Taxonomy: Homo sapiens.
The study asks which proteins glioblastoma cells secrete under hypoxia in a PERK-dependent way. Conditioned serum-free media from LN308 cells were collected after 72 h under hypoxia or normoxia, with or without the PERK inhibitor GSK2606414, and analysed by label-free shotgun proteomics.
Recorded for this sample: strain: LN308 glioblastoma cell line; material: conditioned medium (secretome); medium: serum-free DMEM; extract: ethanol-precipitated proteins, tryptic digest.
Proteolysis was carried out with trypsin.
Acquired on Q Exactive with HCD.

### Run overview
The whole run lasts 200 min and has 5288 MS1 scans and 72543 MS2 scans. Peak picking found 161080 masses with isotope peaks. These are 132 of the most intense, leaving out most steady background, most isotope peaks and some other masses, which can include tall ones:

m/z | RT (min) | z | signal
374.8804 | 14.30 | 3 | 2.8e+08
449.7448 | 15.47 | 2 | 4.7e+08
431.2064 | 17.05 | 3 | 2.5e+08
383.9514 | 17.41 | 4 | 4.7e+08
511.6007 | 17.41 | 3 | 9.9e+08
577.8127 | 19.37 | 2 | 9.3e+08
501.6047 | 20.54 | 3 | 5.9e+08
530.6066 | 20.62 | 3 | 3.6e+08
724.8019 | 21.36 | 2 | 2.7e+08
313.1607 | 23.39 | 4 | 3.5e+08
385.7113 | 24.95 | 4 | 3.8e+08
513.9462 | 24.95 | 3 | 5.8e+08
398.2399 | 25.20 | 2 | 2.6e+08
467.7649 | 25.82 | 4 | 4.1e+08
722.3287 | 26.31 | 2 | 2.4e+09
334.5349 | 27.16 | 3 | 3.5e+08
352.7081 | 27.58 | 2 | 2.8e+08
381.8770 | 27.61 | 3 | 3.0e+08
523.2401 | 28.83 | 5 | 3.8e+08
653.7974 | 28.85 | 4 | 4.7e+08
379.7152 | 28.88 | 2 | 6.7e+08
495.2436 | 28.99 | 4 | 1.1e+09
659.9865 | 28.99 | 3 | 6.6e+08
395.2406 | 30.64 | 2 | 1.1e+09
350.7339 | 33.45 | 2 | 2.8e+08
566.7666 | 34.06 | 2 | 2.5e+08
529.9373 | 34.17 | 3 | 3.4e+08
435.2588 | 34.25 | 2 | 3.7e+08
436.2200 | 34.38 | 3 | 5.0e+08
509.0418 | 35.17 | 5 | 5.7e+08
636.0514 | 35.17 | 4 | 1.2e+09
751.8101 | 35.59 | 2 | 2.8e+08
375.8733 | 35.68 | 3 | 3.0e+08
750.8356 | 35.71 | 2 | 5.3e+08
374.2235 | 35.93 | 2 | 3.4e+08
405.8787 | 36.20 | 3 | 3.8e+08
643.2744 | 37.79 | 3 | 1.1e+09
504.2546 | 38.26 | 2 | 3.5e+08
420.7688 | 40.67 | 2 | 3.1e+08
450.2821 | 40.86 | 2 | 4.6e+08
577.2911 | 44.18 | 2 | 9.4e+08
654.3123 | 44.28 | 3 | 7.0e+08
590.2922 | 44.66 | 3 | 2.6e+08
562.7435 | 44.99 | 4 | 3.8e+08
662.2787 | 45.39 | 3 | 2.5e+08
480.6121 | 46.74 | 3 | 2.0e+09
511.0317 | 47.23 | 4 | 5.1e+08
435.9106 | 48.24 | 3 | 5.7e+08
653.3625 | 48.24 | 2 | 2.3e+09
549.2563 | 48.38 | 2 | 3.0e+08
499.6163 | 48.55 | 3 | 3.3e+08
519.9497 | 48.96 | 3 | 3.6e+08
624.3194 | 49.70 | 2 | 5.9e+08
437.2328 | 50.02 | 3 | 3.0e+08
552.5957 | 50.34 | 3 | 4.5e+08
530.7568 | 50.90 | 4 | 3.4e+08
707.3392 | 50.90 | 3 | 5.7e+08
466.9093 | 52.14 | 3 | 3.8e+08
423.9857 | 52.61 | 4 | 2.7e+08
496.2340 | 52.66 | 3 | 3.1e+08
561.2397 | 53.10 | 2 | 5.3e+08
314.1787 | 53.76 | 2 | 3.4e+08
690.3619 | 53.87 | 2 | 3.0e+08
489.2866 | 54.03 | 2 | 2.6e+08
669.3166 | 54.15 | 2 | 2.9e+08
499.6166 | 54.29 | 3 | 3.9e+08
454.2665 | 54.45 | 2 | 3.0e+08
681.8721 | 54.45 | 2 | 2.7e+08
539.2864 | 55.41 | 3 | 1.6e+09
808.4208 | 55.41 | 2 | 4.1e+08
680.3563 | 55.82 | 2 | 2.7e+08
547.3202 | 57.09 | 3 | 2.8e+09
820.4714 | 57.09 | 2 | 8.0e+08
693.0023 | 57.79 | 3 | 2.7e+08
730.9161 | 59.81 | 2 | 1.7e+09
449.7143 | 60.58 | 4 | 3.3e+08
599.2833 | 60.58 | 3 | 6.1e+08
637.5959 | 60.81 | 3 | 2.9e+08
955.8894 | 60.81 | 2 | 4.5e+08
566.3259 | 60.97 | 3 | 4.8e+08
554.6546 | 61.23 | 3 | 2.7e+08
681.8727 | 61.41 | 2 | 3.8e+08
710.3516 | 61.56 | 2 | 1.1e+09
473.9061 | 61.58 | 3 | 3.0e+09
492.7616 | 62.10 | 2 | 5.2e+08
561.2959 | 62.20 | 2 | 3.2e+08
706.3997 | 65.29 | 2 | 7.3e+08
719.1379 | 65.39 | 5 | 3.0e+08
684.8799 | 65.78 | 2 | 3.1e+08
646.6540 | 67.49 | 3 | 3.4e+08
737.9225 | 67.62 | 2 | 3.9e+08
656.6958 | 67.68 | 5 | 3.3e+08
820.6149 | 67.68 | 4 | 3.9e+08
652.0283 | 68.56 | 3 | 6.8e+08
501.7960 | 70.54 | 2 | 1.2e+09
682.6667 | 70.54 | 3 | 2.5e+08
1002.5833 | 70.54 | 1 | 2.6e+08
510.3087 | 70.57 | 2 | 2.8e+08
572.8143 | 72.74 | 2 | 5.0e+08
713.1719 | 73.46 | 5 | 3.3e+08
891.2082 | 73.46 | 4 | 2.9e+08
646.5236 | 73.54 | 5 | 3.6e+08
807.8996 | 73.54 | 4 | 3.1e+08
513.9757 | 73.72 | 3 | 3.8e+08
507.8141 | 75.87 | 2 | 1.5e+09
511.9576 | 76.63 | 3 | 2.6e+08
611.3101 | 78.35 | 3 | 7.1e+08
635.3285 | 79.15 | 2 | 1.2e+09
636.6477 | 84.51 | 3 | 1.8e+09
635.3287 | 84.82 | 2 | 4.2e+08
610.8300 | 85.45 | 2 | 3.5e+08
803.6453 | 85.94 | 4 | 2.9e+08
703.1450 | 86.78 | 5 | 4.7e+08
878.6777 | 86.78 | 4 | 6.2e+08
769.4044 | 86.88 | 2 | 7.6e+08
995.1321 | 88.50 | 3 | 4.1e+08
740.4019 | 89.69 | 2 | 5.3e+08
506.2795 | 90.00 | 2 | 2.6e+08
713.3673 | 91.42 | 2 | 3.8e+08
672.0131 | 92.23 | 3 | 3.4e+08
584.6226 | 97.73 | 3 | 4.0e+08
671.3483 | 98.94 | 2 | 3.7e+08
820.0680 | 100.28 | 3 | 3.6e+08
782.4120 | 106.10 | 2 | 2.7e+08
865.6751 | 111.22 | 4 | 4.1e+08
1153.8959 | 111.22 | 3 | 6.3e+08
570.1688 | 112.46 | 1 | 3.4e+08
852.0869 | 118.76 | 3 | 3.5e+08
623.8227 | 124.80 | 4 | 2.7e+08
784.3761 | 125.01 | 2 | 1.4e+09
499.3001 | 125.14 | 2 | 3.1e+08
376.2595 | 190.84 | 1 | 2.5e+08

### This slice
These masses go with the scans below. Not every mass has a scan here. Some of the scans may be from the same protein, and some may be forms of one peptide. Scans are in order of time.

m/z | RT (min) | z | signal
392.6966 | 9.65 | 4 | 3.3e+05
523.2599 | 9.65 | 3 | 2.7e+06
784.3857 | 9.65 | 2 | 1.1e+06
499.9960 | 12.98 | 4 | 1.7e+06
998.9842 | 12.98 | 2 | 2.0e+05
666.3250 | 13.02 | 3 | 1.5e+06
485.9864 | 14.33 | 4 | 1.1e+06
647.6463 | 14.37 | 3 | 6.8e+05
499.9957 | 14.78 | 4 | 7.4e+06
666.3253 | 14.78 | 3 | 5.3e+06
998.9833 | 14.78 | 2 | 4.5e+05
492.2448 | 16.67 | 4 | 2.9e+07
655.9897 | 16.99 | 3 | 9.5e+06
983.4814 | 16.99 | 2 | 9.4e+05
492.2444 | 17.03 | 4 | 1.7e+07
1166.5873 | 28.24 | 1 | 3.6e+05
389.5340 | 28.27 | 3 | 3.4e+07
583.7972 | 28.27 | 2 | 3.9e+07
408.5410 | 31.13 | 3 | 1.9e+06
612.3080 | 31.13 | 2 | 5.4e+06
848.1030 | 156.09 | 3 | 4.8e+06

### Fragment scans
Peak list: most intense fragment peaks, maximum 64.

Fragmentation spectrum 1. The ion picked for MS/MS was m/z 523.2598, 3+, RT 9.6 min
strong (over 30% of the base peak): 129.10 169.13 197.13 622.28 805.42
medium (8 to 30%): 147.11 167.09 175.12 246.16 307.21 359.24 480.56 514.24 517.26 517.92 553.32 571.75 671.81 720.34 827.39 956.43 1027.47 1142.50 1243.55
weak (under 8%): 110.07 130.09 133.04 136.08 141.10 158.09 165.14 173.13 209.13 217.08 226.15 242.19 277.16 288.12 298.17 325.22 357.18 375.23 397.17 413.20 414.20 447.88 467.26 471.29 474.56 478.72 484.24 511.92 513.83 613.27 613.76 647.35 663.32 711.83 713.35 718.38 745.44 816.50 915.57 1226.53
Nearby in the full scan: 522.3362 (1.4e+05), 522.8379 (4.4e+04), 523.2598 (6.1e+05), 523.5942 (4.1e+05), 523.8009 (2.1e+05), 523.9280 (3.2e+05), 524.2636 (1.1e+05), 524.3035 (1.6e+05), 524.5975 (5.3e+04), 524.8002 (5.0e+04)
Top candidate: KPVTDAENC(cam)H(cam)LAR
Confidence: 0.90
Could also be: none
From: Serotransferrin (TF, Q29443, Bos taurus), a common contaminant
Assigned peaks:
175.12  y1
246.16  y2
359.24  y3
553.32  y4
277.16  y4²⁺
713.35  y5
357.18  y5²⁺
827.39  y6
414.20  y6²⁺
956.43  y7
478.72  y7²⁺
1027.47  y8
514.24  y8²⁺
1142.50  y9
571.75  y9²⁺
1243.55  y10
622.28  y10²⁺
671.81  y11²⁺
720.34  y12²⁺
480.56  y12³⁺
226.15  b2
325.22  b3
158.09  y1-NH3
1226.53  y10-NH3
613.27  y10-H2O²⁺
613.76  y10-NH3²⁺
711.83  y12-NH3²⁺
209.13  b2-NH3
307.21  b3-H2O
517.26  prec-H2O³⁺
169.13  int. PV-CO
197.13  int. PV
217.08  int. TD
288.12  int. TDA
298.17  int. PVT
413.20  int. PVTD
484.24  int. PVTDA
110.07  imm(H)
133.04  imm(C(cam))

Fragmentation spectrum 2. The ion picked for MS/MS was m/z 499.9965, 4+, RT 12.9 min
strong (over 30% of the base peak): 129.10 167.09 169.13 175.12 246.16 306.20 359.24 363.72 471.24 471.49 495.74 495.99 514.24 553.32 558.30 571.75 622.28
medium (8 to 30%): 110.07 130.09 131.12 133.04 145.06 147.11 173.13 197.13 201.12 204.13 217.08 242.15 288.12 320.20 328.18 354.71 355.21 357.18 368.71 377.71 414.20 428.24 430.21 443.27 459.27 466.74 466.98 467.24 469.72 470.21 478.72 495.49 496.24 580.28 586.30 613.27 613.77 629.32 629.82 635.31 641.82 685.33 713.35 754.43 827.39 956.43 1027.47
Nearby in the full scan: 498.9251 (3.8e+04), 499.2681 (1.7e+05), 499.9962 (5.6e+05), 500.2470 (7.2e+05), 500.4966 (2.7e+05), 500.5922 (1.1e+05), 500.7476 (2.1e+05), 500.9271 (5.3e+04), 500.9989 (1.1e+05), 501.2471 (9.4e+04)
Compared with scan 1, the neutral mass is about 429.20 Da heavier. Shared peaks include that scan's y6, y6²⁺, y7, y7²⁺, y8, y8²⁺, y9²⁺ and y10²⁺. Shifted by that mass: scan 1's b3 to 754.43 (b7 here).
Top candidate: DGTRKPVTDAENC(cam)H(cam)LAR
Confidence: 0.90
Could also be: none
From: Serotransferrin (TF, Q29443, Bos taurus), a common contaminant
Assigned peaks:
175.12  y1
246.16  y2
359.24  y3
553.32  y4
713.35  y5
357.18  y5²⁺
827.39  y6
414.20  y6²⁺
956.43  y7
478.72  y7²⁺
1027.47  y8
514.24  y8²⁺
571.75  y9²⁺
622.28  y10²⁺
471.24  y16⁴⁺
430.21  b4
558.30  b5
328.18  b6²⁺
754.43  b7
377.71  b7²⁺
428.24  b8²⁺
469.72  y7-H2O²⁺
470.21  y7-NH3²⁺
613.27  y10-H2O²⁺
613.77  y10-NH3²⁺
368.71  b7-H2O²⁺
145.06  a2
495.49  prec-H2O⁴⁺
495.74  prec-NH3⁴⁺
169.13  int. PV-CO
173.13  int. VT-CO
197.13  int. PV
201.12  int. VT
217.08  int. TD
288.12  int. TDA
443.27  int. GTRK
110.07  imm(H)
133.04  imm(C(cam))
471.49  y16⁴⁺+i
495.99  prec-NH3⁴⁺+i

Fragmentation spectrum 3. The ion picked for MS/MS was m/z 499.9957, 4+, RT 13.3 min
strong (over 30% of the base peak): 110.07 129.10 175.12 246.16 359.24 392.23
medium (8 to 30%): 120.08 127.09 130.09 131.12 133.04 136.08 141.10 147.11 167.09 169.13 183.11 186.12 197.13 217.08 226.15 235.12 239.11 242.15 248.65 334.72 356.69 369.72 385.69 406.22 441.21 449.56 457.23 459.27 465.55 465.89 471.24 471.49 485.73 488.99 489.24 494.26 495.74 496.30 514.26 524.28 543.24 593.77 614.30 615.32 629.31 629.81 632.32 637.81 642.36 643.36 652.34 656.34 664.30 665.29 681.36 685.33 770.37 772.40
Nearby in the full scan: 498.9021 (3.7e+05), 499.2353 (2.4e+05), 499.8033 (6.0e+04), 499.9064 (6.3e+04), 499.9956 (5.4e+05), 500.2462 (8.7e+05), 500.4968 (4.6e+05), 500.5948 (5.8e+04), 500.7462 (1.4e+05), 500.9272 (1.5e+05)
Same precursor as scan 2 and at about the same time. A modification may sit on another residue here, which would move the fragments between the two sites. Shared peaks include that scan's y1, y2 and y3.
Top candidate: (cam)-DGTRKPVTDAENC(cam)HLAR
Confidence: 0.65
Could also be: DGTRK(cam)PVTDAENC(cam)HLAR (prob. 0.05)
The peaks do not settle the modification site.
From: Serotransferrin (TF, Q29443, Bos taurus), a common contaminant, if the peptide is right
Assigned peaks, assuming the first:
175.12  y1
246.16  y2
359.24  y3
496.30  y4
248.65  y4²⁺
656.34  y5
770.37  y6
385.69  y6²⁺
485.73  y8²⁺
543.24  y9²⁺
593.77  y10²⁺
615.32  b5
356.69  b6²⁺
406.22  b7²⁺
514.26  b9²⁺
614.30  b11²⁺
441.21  y7-H2O²⁺
495.74  prec-NH3⁴⁺
110.07  imm(H)
133.04  imm(C(cam))

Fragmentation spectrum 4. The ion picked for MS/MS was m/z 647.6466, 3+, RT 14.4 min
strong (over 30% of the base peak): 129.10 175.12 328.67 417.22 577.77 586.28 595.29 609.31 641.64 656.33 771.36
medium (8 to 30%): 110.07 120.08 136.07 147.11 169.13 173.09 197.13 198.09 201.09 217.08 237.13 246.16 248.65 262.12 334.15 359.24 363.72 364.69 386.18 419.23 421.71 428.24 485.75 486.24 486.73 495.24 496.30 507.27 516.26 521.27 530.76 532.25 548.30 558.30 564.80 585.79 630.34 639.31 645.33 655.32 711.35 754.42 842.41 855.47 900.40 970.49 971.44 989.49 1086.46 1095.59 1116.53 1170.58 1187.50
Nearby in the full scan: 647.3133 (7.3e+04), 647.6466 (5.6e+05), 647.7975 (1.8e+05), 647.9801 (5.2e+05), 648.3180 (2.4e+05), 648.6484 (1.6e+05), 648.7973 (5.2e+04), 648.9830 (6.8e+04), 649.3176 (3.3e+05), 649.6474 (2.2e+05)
Compared with scan 2, the neutral mass is about 56.04 Da lighter. The peaks in common include scan 2's b5, b7, b8²⁺, y1, y2 and y3. Shifted by that mass, divided by the ion's charge: that scan's y6 to 771.36, y6²⁺ to 386.18, y7 to 900.40, y8 to 971.44.
Top candidate: DGTRKPVTDAEN(deam)C(cam)HLAR
Confidence: 0.99
Could also be: none
From: Serotransferrin (TF, Q29443, Bos taurus), a common contaminant
Assigned peaks:
175.12  y1
246.16  y2
359.24  y3
496.30  y4
248.65  y4²⁺
656.33  y5
328.67  y5²⁺
771.36  y6
386.18  y6²⁺
900.40  y7
971.44  y8
1086.46  y9
1187.50  y10
609.31  y16³⁺
558.30  b5
754.42  b7
855.47  b8
428.24  b8²⁺
970.49  b9
485.75  b9²⁺
521.27  b10²⁺
1170.58  b11
585.79  b11²⁺
639.31  y5-NH3
419.23  b8-H2O²⁺
641.64  prec-H2O³⁺
169.13  int. PV-CO
173.09  int. AE-CO
197.13  int. PV
201.09  int. AE
217.08  int. TD
110.07  imm(H)

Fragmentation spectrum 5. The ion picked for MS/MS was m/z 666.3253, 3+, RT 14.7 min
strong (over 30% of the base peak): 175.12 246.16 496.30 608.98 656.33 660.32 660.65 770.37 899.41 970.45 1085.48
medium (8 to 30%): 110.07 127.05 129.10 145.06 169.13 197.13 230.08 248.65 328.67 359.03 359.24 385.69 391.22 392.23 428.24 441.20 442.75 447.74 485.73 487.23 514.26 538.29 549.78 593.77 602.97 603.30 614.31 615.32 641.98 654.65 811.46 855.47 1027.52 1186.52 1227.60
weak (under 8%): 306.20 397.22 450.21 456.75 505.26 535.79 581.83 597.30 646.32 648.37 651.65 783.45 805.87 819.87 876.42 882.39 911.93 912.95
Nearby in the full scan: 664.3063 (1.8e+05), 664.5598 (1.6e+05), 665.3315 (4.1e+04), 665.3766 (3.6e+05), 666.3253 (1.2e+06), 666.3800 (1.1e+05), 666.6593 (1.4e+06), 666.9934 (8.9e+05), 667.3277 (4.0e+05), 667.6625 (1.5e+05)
The same neutral mass as scan 2, at another charge, but 2 min later. A modification may sit on another residue here, which would move the fragments between the two sites. Shared peaks include that scan's y1, y2 and y3.
Top candidate: (cam)-DGTRKPVTDAENC(cam)HLAR
Confidence: 0.90
Could also be: none
From: Serotransferrin (TF, Q29443, Bos taurus), a common contaminant
Assigned peaks:
175.12  y1
246.16  y2
359.24  y3
496.30  y4
248.65  y4²⁺
656.33  y5
328.67  y5²⁺
770.37  y6
385.69  y6²⁺
899.41  y7
450.21  y7²⁺
970.45  y8
485.73  y8²⁺
1085.48  y9
1186.52  y10
593.77  y10²⁺
912.95  y16²⁺
608.98  y16³⁺
230.08  b2
487.23  b4
615.32  b5
456.75  b8²⁺
1027.52  b9
514.26  b9²⁺
549.78  b10²⁺
1227.60  b11
614.31  b11²⁺
819.87  b14²⁺
911.93  b16²⁺
882.39  y7-NH3
441.20  y7-H2O²⁺
597.30  b5-H2O
397.22  b7-H2O²⁺
447.74  b8-H2O²⁺
505.26  b9-H2O²⁺
145.06  a1
660.32  prec-H2O³⁺
660.65  prec-NH3³⁺
169.13  int. PV-CO
197.13  int. PV
110.07  imm(H)

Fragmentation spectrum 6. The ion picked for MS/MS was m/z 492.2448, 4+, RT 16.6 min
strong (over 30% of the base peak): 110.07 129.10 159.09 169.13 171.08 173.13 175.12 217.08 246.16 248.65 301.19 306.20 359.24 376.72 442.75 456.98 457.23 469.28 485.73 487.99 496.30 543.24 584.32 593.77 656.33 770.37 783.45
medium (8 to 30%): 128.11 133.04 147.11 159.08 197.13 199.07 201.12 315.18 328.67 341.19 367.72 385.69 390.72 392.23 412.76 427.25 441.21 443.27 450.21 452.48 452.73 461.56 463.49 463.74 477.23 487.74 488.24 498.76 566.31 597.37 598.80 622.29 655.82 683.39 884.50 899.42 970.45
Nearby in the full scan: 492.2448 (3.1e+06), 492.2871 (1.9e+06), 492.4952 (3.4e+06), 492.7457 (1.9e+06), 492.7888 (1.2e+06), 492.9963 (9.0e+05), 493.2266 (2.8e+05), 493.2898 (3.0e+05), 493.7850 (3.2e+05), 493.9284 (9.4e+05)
Against scan 5, the neutral mass is about 31.00 Da lighter. The peaks in common include that scan's y5²⁺, y6, y6²⁺, y7, y7²⁺, y8, y8²⁺ and y10²⁺. Shifted by that mass, divided by the ion's charge: scan 5's b2 to 199.07, b5 to 584.32, b9²⁺ to 498.76, b11²⁺ to 598.80.
Top candidate: (+26)-DGTRKPVTDAENC(cam)HLAR
Confidence: 0.85
Could also be: none
From: Serotransferrin (TF, Q29443, Bos taurus), a common contaminant
Assigned peaks:
175.12  y1
246.16  y2
359.24  y3
496.30  y4
248.65  y4²⁺
656.33  y5
328.67  y5²⁺
770.37  y6
385.69  y6²⁺
899.42  y7
450.21  y7²⁺
970.45  y8
485.73  y8²⁺
543.24  y9²⁺
593.77  y10²⁺
461.56  y12³⁺
456.98  y16⁴⁺
199.07  b2
584.32  b5
341.19  b6²⁺
390.72  b7²⁺
498.76  b9²⁺
598.80  b11²⁺
655.82  b12²⁺
441.21  y7-H2O²⁺
566.31  b5-H2O
171.08  a2
487.74  prec-H2O⁴⁺
487.99  prec-NH3⁴⁺
159.08  int. GT
169.13  int. PV-CO
173.13  int. VT-CO
197.13  int. PV
201.12  int. VT
217.08  int. TD
315.18  int. GTR
110.07  imm(H)
133.04  imm(C(cam))
457.23  y16⁴⁺+i
488.24  prec-NH3⁴⁺+i

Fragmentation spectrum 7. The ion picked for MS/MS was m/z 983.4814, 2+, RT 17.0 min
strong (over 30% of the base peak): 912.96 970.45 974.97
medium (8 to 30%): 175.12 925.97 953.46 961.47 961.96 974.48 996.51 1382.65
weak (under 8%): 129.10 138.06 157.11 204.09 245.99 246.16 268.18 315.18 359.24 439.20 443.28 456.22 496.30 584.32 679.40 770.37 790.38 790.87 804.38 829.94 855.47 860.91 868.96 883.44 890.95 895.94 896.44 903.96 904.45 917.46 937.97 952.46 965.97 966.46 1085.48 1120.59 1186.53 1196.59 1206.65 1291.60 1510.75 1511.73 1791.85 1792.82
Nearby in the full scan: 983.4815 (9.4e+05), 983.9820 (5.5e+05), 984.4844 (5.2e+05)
Same neutral mass as scan 6, at another charge and at about the same time. The peaks in common include scan 6's b5, y1, y2, y3, y4, y6 and y8.
Top candidate: (+26)-DGTRKPVTDAENC(cam)HLAR
Confidence: 0.80
Could also be: none
From: Serotransferrin (TF, Q29443, Bos taurus), a common contaminant, if the peptide is right
Assigned peaks:
175.12  y1
246.16  y2
359.24  y3
496.30  y4
770.37  y6
970.45  y8
1085.48  y9
1186.53  y10
1382.65  y12
1510.75  y13
912.96  y16²⁺
456.22  b4
584.32  b5
996.51  b9
1196.59  b11
804.38  b14²⁺
860.91  b15²⁺
1791.85  b16
896.44  b16²⁺
157.11  y1-H2O
952.46  y8-H2O
903.96  y16-H2O²⁺
904.45  y16-NH3²⁺
439.20  b4-NH3
974.48  prec-H2O²⁺
974.97  prec-NH3²⁺

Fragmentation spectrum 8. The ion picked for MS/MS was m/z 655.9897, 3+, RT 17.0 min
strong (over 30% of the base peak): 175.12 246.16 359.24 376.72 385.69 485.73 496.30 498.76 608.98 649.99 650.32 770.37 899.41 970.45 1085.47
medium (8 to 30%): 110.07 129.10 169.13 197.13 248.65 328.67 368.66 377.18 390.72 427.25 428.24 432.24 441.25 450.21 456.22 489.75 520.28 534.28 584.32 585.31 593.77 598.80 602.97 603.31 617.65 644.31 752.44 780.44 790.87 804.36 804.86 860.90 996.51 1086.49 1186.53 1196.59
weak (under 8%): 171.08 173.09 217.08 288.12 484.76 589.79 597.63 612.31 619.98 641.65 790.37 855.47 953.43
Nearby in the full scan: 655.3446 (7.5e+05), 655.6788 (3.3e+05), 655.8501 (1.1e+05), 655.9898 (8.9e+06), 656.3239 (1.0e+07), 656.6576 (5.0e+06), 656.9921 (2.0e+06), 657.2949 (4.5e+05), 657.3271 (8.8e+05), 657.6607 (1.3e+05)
The same neutral mass as scan 6, at another charge and at about the same time. Shared peaks include scan 6's y5²⁺, y6, y6²⁺, y7, y7²⁺, y8, y8²⁺ and y10²⁺.
Top candidate: (+26)-DGTRKPVTDAENC(cam)HLAR
Confidence: 0.85
Could also be: none
From: Serotransferrin (TF, Q29443, Bos taurus), a common contaminant
Assigned peaks:
175.12  y1
246.16  y2
359.24  y3
496.30  y4
248.65  y4²⁺
328.67  y5²⁺
770.37  y6
385.69  y6²⁺
899.41  y7
450.21  y7²⁺
970.45  y8
485.73  y8²⁺
1085.47  y9
1186.53  y10
593.77  y10²⁺
608.98  y16³⁺
456.22  b4
584.32  b5
780.44  b7
390.72  b7²⁺
441.25  b8²⁺
996.51  b9
498.76  b9²⁺
534.28  b10²⁺
1196.59  b11
598.80  b11²⁺
804.36  b14²⁺
860.90  b15²⁺
377.18  y6-NH3²⁺
953.43  y8-NH3
432.24  b8-H2O²⁺
489.75  b9-H2O²⁺
589.79  b11-H2O²⁺
171.08  a2
752.44  a7
649.99  prec-H2O³⁺
650.32  prec-NH3³⁺
169.13  int. PV-CO
197.13  int. PV
217.08  int. TD
288.12  int. TDA
110.07  imm(H)
804.86  b14²⁺+i

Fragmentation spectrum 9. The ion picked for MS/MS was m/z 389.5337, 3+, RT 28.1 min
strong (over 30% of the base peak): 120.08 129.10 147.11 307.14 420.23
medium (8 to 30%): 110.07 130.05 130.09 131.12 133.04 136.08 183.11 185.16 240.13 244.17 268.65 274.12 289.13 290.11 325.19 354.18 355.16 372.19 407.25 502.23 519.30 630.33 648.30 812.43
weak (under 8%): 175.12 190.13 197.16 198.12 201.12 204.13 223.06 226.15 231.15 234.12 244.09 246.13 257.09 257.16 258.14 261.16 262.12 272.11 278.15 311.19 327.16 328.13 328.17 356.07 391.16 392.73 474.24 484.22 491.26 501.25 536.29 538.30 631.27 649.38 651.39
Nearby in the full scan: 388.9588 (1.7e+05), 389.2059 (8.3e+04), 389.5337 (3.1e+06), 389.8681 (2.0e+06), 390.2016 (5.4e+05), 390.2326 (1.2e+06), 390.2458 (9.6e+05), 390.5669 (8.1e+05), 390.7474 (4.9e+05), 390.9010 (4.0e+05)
Top candidate: KENFEVLC(cam)K
Confidence: 0.99
Could also be: none
From: Serotransferrin (TF, Q29443, Bos taurus), a common contaminant
Assigned peaks:
147.11  y1
307.14  y2
420.23  y3
519.30  y4
258.14  b2
372.19  b3
648.30  b5
129.10  y1-H2O
130.09  y1-NH3
289.13  y2-H2O
290.11  y2-NH3
630.33  y5-H2O
240.13  b2-H2O
354.18  b3-H2O
355.16  b3-NH3
501.25  b4-H2O
502.23  b4-NH3
631.27  b5-NH3
234.12  int. NF-CO
244.09  int. EN
246.13  int. LC(cam)-CO
262.12  int. NF
274.12  int. LC(cam)
391.16  int. ENF
120.08  imm(F)
133.04  imm(C(cam))

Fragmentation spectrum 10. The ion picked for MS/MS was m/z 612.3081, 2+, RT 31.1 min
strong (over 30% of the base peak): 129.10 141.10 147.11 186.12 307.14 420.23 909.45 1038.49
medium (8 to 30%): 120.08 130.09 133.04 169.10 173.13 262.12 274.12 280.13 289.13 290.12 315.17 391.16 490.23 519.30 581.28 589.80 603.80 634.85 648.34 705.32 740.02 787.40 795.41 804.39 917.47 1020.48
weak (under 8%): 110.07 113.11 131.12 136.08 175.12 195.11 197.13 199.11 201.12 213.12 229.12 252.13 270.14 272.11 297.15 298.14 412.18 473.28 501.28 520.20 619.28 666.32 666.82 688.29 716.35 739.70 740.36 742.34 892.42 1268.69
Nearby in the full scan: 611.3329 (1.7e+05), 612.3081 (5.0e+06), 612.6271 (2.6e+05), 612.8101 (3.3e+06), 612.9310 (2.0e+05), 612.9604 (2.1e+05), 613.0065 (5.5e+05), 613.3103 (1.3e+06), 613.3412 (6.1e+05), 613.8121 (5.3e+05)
Relative to scan 9, the neutral mass is about 57.02 Da heavier. Shared peaks include that scan's y1, y2, y3 and y4. Shifted by that mass: scan 9's b2 to 315.17, b5 to 705.32.
Top candidate: (cam)-KENFEVLC(cam)K
Confidence: 0.80
Could also be: K(cam)ENFEVLC(cam)K (prob. 0.10)
The peaks do not settle the modification site.
From: Serotransferrin (TF, Q29443, Bos taurus), a common contaminant
Assigned peaks, assuming the first:
147.11  y1
307.14  y2
420.23  y3
519.30  y4
648.34  y5
795.41  y6
909.45  y7
1038.49  y8
186.12  b1
315.17  b2
705.32  b5
804.39  b6
917.47  b7
129.10  y1-H2O
130.09  y1-NH3
289.13  y2-H2O
290.12  y2-NH3
892.42  y7-NH3
1020.48  y8-H2O
297.15  b2-H2O
298.14  b2-NH3
412.18  b3-NH3
280.13  b4-NH3²⁺
688.29  b5-NH3
603.80  prec-NH3²⁺
201.12  int. EV-CO
229.12  int. EV
262.12  int. NF
274.12  int. LC(cam)
391.16  int. ENF
490.23  int. NFEV
520.20  int. ENFE
120.08  imm(F)
133.04  imm(C(cam))

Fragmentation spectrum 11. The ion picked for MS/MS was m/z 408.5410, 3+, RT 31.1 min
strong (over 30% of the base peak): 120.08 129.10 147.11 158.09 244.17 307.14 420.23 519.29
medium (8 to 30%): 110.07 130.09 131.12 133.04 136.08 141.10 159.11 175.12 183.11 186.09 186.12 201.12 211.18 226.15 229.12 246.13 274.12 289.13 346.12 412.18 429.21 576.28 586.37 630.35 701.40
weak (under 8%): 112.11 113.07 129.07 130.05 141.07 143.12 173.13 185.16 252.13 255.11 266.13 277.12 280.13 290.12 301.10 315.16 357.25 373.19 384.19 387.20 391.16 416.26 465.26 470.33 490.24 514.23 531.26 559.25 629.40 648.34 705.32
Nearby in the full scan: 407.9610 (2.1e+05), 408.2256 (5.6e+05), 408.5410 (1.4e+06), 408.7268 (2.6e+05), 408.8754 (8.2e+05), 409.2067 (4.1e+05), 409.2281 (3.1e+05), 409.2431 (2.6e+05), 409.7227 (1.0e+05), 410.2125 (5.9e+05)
Against scan 9, the neutral mass is about 57.02 Da heavier. The peaks in common include that scan's y1, y2, y3 and y4. Shifted by that mass: scan 9's b2 to 315.16, b3 to 429.21, b5 to 705.32.
Top candidate: (cam)-KENFEVLC(cam)K
Confidence: 0.65
Could also be: K(cam)ENFEVLC(cam)K (prob. 0.10)
The peaks do not settle the modification site.
From: Serotransferrin (TF, Q29443, Bos taurus), a common contaminant, if the peptide is right
Assigned peaks, assuming the first:
147.11  y1
307.14  y2
420.23  y3
519.29  y4
648.34  y5
186.12  b1
315.16  b2
429.21  b3
576.28  b4
705.32  b5
129.10  y1-H2O
130.09  y1-NH3
289.13  y2-H2O
290.12  y2-NH3
412.18  b3-NH3
559.25  b4-NH3
280.13  b4-NH3²⁺
201.12  int. EV-CO
229.12  int. EV
246.13  int. LC(cam)-CO
274.12  int. LC(cam)
277.12  int. FE
373.19  int. VLC(cam)
391.16  int. ENF
120.08  imm(F)
133.04  imm(C(cam))

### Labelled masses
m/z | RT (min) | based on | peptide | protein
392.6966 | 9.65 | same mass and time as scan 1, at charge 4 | KPVTDAENC(cam)H(cam)LAR | TF of Bos taurus, a contaminant
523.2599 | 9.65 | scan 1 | KPVTDAENC(cam)H(cam)LAR | TF of Bos taurus, a contaminant
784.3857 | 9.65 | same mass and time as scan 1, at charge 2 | KPVTDAENC(cam)H(cam)LAR | TF of Bos taurus, a contaminant
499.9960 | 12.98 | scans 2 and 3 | DGTRKPVTDAENC(cam)H(cam)LAR | TF of Bos taurus, a contaminant
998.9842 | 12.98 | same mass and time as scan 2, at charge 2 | DGTRKPVTDAENC(cam)H(cam)LAR | TF of Bos taurus, a contaminant
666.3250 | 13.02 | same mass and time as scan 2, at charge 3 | DGTRKPVTDAENC(cam)H(cam)LAR | TF of Bos taurus, a contaminant
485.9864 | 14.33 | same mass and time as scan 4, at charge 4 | DGTRKPVTDAEN(deam)C(cam)HLAR | TF of Bos taurus, a contaminant
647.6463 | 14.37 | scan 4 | DGTRKPVTDAEN(deam)C(cam)HLAR | TF of Bos taurus, a contaminant
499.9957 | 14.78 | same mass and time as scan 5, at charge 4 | (cam)-DGTRKPVTDAENC(cam)HLAR | TF of Bos taurus, a contaminant
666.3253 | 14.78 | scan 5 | (cam)-DGTRKPVTDAENC(cam)HLAR | TF of Bos taurus, a contaminant
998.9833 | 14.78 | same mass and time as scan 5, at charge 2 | (cam)-DGTRKPVTDAENC(cam)HLAR | TF of Bos taurus, a contaminant
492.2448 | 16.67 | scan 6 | (+26)-DGTRKPVTDAENC(cam)HLAR | TF of Bos taurus, a contaminant
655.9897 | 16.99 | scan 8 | (+26)-DGTRKPVTDAENC(cam)HLAR | TF of Bos taurus, a contaminant
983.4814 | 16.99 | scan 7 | (+26)-DGTRKPVTDAENC(cam)HLAR (uncertain) | TF of Bos taurus, a contaminant, if the peptide is right
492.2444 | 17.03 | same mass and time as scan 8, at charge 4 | (+26)-DGTRKPVTDAENC(cam)HLAR | TF of Bos taurus, a contaminant
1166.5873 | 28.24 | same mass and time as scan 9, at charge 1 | KENFEVLC(cam)K | TF of Bos taurus, a contaminant
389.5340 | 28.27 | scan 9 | KENFEVLC(cam)K | TF of Bos taurus, a contaminant
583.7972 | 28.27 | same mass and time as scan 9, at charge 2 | KENFEVLC(cam)K | TF of Bos taurus, a contaminant
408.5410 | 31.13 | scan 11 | (cam)-KENFEVLC(cam)K (uncertain) | TF of Bos taurus, a contaminant, if the peptide is right
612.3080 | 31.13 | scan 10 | (cam)-KENFEVLC(cam)K (site uncertain) | TF of Bos taurus, a contaminant
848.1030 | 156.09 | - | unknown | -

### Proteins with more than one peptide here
- Scans 1, 2, 4, 5, 6, 8, 9 and 10: 3 peptides of Serotransferrin (TF, Q29443, Bos taurus), a common contaminant. These scans cover residues 582-607 of its 704 residues. Scans 3, 7 and 11 may belong here too.